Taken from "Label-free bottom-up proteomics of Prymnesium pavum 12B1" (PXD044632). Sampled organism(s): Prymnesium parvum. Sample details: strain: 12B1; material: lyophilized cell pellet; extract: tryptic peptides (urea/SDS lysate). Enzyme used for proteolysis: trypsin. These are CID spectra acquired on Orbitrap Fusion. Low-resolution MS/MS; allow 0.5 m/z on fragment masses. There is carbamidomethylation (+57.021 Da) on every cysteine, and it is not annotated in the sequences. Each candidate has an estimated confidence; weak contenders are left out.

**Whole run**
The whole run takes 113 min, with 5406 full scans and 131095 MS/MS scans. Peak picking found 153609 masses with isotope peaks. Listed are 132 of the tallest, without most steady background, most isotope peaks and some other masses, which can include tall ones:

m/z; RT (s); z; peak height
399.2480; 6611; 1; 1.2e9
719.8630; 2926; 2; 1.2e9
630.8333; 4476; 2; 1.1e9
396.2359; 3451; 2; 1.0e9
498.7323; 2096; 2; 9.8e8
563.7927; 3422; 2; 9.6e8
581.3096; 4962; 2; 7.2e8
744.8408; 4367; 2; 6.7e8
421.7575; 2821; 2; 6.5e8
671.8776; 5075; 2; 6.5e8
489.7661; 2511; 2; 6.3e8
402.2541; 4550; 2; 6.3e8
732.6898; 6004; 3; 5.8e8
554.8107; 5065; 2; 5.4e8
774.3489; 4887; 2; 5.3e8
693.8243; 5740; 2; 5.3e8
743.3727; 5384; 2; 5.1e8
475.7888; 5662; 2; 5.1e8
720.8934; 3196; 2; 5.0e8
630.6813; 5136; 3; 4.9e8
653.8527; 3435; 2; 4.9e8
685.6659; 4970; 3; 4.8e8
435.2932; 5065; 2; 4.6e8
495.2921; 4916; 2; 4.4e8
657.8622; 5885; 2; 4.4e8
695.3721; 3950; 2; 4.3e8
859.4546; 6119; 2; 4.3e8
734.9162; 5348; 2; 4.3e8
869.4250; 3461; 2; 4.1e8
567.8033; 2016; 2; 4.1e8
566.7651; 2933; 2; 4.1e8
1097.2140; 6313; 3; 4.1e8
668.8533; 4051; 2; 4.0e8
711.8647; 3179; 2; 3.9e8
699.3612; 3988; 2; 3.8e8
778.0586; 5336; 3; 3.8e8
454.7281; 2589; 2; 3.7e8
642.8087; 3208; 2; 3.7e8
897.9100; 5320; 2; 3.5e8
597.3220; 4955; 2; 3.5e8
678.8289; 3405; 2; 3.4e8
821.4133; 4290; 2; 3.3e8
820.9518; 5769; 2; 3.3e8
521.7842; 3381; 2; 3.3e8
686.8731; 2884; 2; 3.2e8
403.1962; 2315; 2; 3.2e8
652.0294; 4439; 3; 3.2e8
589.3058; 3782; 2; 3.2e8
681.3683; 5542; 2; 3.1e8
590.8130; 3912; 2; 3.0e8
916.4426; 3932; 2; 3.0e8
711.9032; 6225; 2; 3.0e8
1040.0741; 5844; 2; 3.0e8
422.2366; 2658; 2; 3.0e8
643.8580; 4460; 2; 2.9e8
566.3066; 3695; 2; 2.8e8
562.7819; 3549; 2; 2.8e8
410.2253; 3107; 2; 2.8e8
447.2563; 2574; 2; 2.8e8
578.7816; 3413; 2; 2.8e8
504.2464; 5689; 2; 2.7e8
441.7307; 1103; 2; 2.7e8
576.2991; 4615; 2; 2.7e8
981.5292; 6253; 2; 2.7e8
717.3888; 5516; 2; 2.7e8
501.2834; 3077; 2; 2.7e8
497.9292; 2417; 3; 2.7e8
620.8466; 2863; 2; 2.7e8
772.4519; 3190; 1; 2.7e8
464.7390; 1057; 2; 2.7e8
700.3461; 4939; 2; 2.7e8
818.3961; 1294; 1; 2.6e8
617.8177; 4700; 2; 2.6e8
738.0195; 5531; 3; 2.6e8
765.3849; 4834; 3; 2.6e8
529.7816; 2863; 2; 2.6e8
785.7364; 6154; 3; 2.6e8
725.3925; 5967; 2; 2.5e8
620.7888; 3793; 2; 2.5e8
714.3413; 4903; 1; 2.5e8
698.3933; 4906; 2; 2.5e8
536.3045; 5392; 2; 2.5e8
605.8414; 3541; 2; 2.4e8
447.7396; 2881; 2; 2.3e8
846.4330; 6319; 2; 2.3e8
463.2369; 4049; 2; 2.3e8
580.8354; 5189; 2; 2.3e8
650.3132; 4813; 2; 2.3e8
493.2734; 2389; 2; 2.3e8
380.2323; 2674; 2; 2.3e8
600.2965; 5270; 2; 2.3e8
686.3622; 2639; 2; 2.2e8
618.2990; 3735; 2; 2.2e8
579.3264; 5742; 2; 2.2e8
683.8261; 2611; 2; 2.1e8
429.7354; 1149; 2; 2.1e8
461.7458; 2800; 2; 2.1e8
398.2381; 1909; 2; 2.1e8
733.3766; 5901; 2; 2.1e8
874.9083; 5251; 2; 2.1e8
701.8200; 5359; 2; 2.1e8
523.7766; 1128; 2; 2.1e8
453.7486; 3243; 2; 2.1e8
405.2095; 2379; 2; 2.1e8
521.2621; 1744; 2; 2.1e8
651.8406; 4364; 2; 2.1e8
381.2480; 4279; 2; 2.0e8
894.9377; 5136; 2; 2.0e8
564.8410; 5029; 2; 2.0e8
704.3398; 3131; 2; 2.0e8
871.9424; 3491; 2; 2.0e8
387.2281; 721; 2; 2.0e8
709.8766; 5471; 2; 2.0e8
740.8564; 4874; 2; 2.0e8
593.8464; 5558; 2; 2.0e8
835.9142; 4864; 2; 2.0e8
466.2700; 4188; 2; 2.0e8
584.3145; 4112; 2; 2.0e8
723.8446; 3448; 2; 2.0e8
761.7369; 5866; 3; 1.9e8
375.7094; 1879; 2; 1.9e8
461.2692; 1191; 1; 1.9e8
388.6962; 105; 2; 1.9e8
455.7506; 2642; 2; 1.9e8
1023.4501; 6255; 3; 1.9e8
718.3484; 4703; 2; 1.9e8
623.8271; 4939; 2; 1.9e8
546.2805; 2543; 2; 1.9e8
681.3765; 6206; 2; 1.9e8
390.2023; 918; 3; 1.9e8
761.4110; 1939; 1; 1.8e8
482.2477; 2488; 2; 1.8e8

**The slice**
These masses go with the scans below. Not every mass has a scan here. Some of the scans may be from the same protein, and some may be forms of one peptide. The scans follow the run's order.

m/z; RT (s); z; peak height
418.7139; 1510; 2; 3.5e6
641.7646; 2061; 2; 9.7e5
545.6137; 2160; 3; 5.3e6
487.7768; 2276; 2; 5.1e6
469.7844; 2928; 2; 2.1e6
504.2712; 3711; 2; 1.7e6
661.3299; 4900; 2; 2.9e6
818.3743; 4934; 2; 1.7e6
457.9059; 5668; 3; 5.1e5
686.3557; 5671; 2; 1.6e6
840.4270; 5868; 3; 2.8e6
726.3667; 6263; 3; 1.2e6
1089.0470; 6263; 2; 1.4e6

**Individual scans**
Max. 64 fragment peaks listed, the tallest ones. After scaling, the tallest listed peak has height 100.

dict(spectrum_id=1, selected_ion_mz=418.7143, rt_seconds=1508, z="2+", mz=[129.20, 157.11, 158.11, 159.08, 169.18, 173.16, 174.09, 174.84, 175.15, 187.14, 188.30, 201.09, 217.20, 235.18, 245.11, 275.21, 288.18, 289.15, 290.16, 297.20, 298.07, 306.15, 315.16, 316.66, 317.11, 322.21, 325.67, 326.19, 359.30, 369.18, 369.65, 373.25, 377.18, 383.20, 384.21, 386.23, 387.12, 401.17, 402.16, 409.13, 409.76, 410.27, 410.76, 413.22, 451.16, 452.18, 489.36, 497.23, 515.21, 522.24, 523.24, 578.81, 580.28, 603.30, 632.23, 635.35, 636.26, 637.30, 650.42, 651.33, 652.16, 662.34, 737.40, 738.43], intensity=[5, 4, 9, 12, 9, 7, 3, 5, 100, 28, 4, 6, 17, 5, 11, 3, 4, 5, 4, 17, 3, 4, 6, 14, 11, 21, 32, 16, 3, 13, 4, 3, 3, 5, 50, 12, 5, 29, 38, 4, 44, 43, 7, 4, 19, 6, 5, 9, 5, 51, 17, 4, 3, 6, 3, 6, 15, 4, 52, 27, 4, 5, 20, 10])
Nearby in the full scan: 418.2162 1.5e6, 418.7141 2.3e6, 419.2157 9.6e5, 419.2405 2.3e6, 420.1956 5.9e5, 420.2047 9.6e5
Peptide: VSQAEFR
How sure: confident
From: AAA+ ATPase domain-containing protein (AB1Y20_010176, A0AB34K6P1)
Ion assignments:
157.11	y1-18
158.11	y1-17
159.08	a2
169.18	b2-18
175.15	y1
187.14	b2
297.20	b3-18
315.16	b3
322.21	y2
325.67	y5^2
369.18	b4-17 or y6^2
386.23	b4
409.76	p-18^2
451.16	y3
452.18	y3 iso1
497.23	b5-18
515.21	b5
522.24	y4
523.24	y4 iso1
650.42	y5
651.33	y5 iso1
662.34	b6
737.40	y6
738.43	y6 iso1

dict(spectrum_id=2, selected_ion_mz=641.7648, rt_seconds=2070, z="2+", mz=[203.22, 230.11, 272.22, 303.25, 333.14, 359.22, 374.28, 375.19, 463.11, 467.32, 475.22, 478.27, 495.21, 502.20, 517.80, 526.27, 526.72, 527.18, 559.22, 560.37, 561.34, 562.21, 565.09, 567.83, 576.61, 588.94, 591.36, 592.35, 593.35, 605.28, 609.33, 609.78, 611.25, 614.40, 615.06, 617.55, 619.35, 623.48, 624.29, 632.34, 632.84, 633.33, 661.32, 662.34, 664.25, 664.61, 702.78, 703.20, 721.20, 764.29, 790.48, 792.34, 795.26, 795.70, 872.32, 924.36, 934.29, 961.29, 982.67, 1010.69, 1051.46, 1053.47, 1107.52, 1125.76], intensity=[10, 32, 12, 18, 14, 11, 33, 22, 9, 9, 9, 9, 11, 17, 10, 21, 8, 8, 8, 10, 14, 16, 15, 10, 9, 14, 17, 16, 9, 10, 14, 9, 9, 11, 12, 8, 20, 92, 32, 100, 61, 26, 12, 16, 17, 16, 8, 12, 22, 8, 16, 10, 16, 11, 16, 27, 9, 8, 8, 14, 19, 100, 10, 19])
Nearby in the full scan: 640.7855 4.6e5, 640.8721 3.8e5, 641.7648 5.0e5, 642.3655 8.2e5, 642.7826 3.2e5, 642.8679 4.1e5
Peptide: TQEEMGEEMAK
How sure: confident
From: UBA domain-containing protein (AB1Y20_004553, A0AB34IX26)
Ion assignments:
230.11	b2
359.22	b3
478.27	y4
619.35	b5
632.34	p-18^2
664.25	y6
795.26	y7
924.36	y8
934.29	b8
1053.47	y9

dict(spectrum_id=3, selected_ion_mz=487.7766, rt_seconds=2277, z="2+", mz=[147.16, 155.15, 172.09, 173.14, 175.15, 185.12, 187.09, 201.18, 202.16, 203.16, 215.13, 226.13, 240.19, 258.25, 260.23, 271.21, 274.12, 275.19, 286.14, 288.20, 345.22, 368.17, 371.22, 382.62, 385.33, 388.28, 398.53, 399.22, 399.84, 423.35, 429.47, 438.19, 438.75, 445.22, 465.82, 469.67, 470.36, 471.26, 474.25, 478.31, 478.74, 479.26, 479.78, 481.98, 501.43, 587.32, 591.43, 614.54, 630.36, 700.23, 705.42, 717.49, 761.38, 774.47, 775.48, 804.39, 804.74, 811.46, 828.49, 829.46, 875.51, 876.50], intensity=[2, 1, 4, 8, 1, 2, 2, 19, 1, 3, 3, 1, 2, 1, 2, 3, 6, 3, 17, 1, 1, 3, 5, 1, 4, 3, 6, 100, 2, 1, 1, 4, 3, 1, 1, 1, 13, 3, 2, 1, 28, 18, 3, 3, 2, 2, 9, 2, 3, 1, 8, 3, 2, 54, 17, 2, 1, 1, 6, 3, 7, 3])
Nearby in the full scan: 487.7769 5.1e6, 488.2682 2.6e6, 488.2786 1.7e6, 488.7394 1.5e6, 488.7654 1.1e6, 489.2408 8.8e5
Peptide: VTGSELIQK
How sure: confident
From: AAA+ ATPase domain-containing protein (AB1Y20_010176, A0AB34K6P1)
Ion assignments:
173.14	a2
201.18	b2
275.19	y2
371.22	y3-17
388.28	y3
478.74	p-18^2
501.43	y4
587.32	b6
630.36	y5
717.49	y6
774.47	y7
775.48	y7 iso1
828.49	b8
829.46	b8 iso1
875.51	y8
876.50	y8 iso1

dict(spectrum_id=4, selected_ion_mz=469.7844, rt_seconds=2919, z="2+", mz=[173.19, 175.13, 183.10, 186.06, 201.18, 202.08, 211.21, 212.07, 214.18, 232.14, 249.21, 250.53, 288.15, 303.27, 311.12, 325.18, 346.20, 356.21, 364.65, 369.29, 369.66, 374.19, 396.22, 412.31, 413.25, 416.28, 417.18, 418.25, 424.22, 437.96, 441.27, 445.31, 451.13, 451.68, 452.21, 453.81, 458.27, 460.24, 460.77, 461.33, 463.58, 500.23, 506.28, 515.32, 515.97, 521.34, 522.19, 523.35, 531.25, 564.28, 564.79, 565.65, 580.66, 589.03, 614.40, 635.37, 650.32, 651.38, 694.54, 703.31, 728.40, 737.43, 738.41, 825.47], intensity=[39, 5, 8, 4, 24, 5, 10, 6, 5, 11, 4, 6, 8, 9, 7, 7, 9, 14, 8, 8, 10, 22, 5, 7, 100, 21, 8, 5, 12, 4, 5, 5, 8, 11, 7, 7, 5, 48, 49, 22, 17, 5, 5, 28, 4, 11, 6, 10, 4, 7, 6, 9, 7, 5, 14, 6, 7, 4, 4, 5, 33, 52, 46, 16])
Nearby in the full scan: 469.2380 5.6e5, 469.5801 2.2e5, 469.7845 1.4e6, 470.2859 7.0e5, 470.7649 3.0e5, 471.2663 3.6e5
Peptide: LPNVVPATK
How sure: confident
From: AAA+ ATPase domain-containing protein (AB1Y20_010176, A0AB34K6P1)
Ion assignments:
183.10	a2
211.21	b2
325.18	b3
396.22	a4
413.25	y8^2
416.28	y4
417.18	y4 iso1
424.22	b4
460.77	p-18^2
506.28	b5-17
515.32	y5
523.35	b5
614.40	y6
728.40	y7
825.47	y8

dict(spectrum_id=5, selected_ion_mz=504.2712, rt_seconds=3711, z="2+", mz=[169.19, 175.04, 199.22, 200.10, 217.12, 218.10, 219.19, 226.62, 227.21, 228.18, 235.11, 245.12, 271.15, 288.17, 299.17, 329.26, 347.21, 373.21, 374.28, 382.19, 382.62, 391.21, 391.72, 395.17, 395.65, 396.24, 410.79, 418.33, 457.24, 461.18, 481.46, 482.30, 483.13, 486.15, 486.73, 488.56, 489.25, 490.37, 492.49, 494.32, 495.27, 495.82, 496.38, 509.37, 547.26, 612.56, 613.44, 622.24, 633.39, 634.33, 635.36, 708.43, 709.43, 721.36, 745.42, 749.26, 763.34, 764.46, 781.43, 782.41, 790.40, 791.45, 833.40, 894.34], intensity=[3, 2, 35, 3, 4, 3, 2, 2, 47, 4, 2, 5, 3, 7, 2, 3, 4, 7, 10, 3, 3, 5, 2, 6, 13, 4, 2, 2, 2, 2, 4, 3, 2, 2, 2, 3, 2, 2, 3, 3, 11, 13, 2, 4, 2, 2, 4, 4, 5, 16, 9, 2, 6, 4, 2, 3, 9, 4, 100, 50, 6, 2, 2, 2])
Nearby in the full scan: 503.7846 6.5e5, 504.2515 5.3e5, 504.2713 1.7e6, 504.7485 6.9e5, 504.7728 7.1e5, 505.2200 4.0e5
Peptide: LLFSEAEAK
How sure: confident
From: UBA domain-containing protein (AB1Y20_004553, A0AB34IX26)
Ion assignments:
199.22	a2
227.21	b2
329.26	y3-18
347.21	y3
374.28	b3
391.21	y7^2
495.27	p-18^2
547.26	y5
633.39	a6
634.33	y6
763.34	y7-18
781.43	y7
782.41	y7 iso1
790.40	b7
791.45	b7 iso1

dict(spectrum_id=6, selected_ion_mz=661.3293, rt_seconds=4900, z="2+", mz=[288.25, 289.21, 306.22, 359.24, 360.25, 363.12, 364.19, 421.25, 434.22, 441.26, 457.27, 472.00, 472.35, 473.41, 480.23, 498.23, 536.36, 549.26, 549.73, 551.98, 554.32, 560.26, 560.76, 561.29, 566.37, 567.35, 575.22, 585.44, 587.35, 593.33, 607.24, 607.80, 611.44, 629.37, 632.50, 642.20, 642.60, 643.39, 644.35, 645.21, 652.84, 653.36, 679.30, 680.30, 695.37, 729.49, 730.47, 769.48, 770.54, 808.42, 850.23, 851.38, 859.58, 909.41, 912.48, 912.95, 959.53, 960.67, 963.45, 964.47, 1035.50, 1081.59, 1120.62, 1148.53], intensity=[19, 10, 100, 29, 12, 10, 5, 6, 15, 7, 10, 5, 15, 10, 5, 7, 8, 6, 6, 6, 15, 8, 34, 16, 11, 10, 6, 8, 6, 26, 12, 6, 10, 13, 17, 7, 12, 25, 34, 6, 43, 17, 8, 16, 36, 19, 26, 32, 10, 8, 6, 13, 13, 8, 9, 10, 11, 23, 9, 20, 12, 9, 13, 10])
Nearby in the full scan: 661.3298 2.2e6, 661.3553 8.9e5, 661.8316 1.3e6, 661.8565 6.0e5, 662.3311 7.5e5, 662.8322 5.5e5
Peptide: AMCTESGLLALR
How sure: confident
From: AAA+ ATPase domain-containing protein (AB1Y20_010176, A0AB34K6P1)
Ion assignments:
288.25	y2
359.24	y3
363.12	b3
472.35	y4
480.23	y9^2
560.76	y10^2
575.22	b5-18
585.44	y5
593.33	b5
642.60	y6
680.30	b6
729.49	y7
850.23	b8
959.53	y9
963.45	b9

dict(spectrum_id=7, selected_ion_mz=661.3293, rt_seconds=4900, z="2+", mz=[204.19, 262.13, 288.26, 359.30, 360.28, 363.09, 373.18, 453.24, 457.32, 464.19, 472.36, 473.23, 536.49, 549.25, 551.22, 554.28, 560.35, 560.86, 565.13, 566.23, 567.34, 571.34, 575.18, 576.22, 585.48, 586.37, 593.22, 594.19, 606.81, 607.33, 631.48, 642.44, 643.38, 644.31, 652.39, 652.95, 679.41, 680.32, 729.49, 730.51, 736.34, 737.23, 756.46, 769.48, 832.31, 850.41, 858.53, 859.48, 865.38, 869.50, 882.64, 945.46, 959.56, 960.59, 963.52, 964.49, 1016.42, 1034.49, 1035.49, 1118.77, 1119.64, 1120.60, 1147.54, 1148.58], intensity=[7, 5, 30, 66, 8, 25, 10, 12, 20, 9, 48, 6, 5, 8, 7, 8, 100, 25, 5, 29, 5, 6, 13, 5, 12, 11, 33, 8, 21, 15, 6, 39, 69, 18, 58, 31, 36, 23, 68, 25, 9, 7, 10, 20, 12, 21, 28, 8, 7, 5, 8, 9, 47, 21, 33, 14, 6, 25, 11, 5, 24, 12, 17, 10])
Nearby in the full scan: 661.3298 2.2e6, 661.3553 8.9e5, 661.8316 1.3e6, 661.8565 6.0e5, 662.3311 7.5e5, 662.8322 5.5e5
Same precursor as scan 6 and at about the same time. Recurring here: scan 6's y2, y3, y4, y5, y6, y7, y9 and y10^2.
Peptide: AMCTESGLLALR
How sure: confident
From: AAA+ ATPase domain-containing protein (AB1Y20_010176, A0AB34K6P1)
Ion assignments:
288.26	y2
359.30	y3
360.28	y3 iso1
363.09	b3
464.19	b4
472.36	y4
473.23	y4 iso1
560.35	y10^2
565.13	a5
575.18	b5-18
585.48	y5
593.22	b5
594.19	b5 iso1
642.44	y6
652.39	p-18^2
680.32	b6
729.49	y7
730.51	y7 iso1
832.31	b8-18
850.41	b8
858.53	y8
859.48	y8 iso1
945.46	b9-18
959.56	y9
960.59	y9 iso1
963.52	b9
964.49	b9 iso1
1016.42	b10-18
1034.49	b10
1035.49	b10 iso1
1119.64	y10
1120.60	y10 iso1
1147.54	b11
1148.58	b11 iso1

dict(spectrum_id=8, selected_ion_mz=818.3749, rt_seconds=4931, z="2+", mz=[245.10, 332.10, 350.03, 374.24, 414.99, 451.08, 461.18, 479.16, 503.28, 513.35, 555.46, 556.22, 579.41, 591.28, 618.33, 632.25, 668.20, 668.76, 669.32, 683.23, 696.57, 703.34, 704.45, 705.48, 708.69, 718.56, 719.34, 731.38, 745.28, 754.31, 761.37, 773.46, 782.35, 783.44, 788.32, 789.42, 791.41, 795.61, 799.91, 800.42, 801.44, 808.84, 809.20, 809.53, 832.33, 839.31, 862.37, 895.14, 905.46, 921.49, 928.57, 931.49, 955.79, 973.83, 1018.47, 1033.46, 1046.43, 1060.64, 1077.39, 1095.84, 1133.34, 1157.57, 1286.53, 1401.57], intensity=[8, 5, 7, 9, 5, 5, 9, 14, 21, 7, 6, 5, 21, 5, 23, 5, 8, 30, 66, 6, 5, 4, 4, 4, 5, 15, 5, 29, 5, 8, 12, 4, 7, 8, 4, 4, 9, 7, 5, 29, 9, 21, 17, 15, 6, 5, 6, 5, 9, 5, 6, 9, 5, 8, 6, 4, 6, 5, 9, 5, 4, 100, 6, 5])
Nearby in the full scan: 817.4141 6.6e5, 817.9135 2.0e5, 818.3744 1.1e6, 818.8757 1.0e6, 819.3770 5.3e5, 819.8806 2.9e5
Peptide: SFDEPELSLDEAQR
How sure: confident
From: UBA domain-containing protein (AB1Y20_004553, A0AB34IX26)
Ion assignments:
332.10	b3-18
350.03	b3
374.24	y3
461.18	b4-18
479.16	b4
503.28	y4
579.41	y10^2
618.33	y5
731.38	y6
800.42	y7-18 or b7-18
809.20	p-18^2
905.46	b8
931.49	y8
1018.47	b9
1060.64	y9
1157.57	y10
1401.57	y12

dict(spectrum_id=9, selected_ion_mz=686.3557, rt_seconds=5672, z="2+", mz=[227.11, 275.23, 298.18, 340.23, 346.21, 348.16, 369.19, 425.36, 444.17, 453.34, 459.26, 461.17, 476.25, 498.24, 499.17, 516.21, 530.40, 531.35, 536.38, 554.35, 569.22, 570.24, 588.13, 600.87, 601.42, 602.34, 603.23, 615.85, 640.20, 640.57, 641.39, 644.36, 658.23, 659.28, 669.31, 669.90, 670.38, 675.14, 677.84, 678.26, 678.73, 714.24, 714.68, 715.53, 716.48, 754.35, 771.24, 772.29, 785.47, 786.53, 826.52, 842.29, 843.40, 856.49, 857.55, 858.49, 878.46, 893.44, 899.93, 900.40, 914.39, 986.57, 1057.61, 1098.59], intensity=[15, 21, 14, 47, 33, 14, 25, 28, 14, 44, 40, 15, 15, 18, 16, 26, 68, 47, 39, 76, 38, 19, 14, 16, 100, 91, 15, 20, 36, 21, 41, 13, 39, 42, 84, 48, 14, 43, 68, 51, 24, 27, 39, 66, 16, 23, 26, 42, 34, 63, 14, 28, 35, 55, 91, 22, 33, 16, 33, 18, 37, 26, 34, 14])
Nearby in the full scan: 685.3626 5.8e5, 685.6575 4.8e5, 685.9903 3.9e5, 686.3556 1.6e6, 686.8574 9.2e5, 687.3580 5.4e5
Peptide: EGEAEAAIAALAGAK
How sure: confident
From: UBA domain-containing protein (AB1Y20_004553, A0AB34IX26)
Ion assignments:
275.23	y3
298.18	b3-18
346.21	y4
369.19	b4-18
459.26	y5
498.24	b5-18
516.21	b5
530.40	y6
569.22	b6-18
601.42	y7
658.23	b7
771.24	b8
785.47	y9
842.29	b9
856.49	y10

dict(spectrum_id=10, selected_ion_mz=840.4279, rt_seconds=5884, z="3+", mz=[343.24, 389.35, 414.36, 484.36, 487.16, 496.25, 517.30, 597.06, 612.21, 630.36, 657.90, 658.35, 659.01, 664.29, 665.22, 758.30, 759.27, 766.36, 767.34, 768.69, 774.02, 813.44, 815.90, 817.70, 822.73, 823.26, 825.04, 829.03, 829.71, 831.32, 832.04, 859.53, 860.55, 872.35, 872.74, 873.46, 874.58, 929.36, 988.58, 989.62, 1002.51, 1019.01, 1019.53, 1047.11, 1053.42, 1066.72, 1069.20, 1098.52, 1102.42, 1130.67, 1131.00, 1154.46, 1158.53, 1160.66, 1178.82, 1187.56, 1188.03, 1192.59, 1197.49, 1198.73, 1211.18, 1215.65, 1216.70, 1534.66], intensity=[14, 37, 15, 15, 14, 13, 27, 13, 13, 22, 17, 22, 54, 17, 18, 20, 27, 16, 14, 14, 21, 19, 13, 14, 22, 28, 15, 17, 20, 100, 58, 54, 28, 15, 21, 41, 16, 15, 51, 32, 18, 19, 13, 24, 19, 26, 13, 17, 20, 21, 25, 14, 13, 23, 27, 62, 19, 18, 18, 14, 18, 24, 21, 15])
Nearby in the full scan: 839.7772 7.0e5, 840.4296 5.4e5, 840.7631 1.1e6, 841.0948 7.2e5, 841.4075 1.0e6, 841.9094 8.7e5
Peptide: VDKAPTETYADIGGLETQIQEIK
How sure: confident
From: AAA+ ATPase domain-containing protein (AB1Y20_010176, A0AB34K6P1)
Ion assignments:
343.24	b3
389.35	y3
414.36	b4
517.30	y4
630.36	y5
665.22	y12^2
766.36	b15^2
831.32	b16^2
859.53	y7
860.55	y7 iso1
988.58	y8
989.62	y8 iso1
1053.42	y19^2
1130.67	b21^2
1158.53	y10
1187.56	b22^2
1215.65	y11
1216.70	y11 iso1

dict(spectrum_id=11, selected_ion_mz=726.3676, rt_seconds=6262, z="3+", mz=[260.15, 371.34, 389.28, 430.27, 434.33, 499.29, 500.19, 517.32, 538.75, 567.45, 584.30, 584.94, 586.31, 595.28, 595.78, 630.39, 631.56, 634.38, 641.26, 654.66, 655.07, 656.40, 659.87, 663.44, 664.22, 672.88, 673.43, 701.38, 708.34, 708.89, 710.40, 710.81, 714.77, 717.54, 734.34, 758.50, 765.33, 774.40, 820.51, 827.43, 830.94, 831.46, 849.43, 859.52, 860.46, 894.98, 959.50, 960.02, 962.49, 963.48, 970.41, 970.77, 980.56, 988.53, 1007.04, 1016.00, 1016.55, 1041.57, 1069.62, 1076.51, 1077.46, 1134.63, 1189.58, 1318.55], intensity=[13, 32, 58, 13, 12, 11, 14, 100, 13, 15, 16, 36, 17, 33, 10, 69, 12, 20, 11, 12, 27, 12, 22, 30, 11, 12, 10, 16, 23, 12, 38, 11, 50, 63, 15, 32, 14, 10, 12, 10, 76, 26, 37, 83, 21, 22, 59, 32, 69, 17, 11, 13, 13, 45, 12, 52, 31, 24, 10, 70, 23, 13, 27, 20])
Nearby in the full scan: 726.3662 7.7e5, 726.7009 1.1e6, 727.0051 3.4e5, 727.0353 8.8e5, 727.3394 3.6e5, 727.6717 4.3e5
Compared with scan 10, this peptide measures about 342.18 Da lighter. Shared peaks include that scan's y3, y4, y5, y7 and y8. Moved by the same mass, divided by the ion's charge: that scan's b15^2 to 595.28 (b12^2 here), b16^2 to 659.87 (b13^2 here), b21^2 to 959.50 (b18^2 here), b22^2 to 1016.00 (b19^2 here).
Peptide: APTETYADIGGLETQIQEIK
How sure: confident
From: AAA+ ATPase domain-containing protein (AB1Y20_010176, A0AB34K6P1)
Ion assignments:
260.15	y2
389.28	y3
430.27	y7^2
499.29	y4-18
500.19	b5
517.32	y4
538.75	b11^2
586.31	b12-18^2
595.28	b12^2
630.39	y5
631.56	y5 iso1
659.87	b13^2
663.44	b6
701.38	b14-18^2
710.40	b14^2
734.34	b7
758.50	y6
774.40	b15^2
830.94	b16^2
849.43	b8
859.52	y7
860.46	y7 iso1
894.98	b17^2
959.50	b18^2
962.49	b9
963.48	b9 iso1
988.53	y8
1007.04	b19-18^2
1016.00	b19^2
1076.51	b11
1077.46	b11 iso1
1189.58	b12
1318.55	b13

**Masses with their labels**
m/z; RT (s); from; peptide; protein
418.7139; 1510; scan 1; VSQAEFR; AAA+ ATPase domain-containing protein (A0AB34K6P1)
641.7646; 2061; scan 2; TQEEMGEEMAK; UBA domain-containing protein (A0AB34IX26)
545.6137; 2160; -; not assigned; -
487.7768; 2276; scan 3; VTGSELIQK; AAA+ ATPase domain-containing protein (A0AB34K6P1)
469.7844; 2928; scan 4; LPNVVPATK; AAA+ ATPase domain-containing protein (A0AB34K6P1)
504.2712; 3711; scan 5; LLFSEAEAK; UBA domain-containing protein (A0AB34IX26)
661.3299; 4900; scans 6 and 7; AMCTESGLLALR; AAA+ ATPase domain-containing protein (A0AB34K6P1)
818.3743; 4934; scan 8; SFDEPELSLDEAQR; UBA domain-containing protein (A0AB34IX26)
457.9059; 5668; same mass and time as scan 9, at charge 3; EGEAEAAIAALAGAK; UBA domain-containing protein (A0AB34IX26)
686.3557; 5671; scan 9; EGEAEAAIAALAGAK; UBA domain-containing protein (A0AB34IX26)
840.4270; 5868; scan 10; VDKAPTETYADIGGLETQIQEIK; AAA+ ATPase domain-containing protein (A0AB34K6P1)
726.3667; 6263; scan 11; APTETYADIGGLETQIQEIK; AAA+ ATPase domain-containing protein (A0AB34K6P1)
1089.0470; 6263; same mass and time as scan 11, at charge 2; APTETYADIGGLETQIQEIK; AAA+ ATPase domain-containing protein (A0AB34K6P1)

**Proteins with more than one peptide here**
- Scans 1, 3, 4, 6, 7, 10 and 11: 6 peptides of AAA+ ATPase domain-containing protein (AB1Y20_010176, A0AB34K6P1). These scans cover residues 50-58, 177-199, 251-259, 398-409 and 415-421 of its 441 residues.
- Scans 2, 5, 8 and 9: 4 peptides of UBA domain-containing protein (AB1Y20_004553, A0AB34IX26). These scans cover residues 16-24, 185-195, 325-339 and 341-354 of its 518 residues.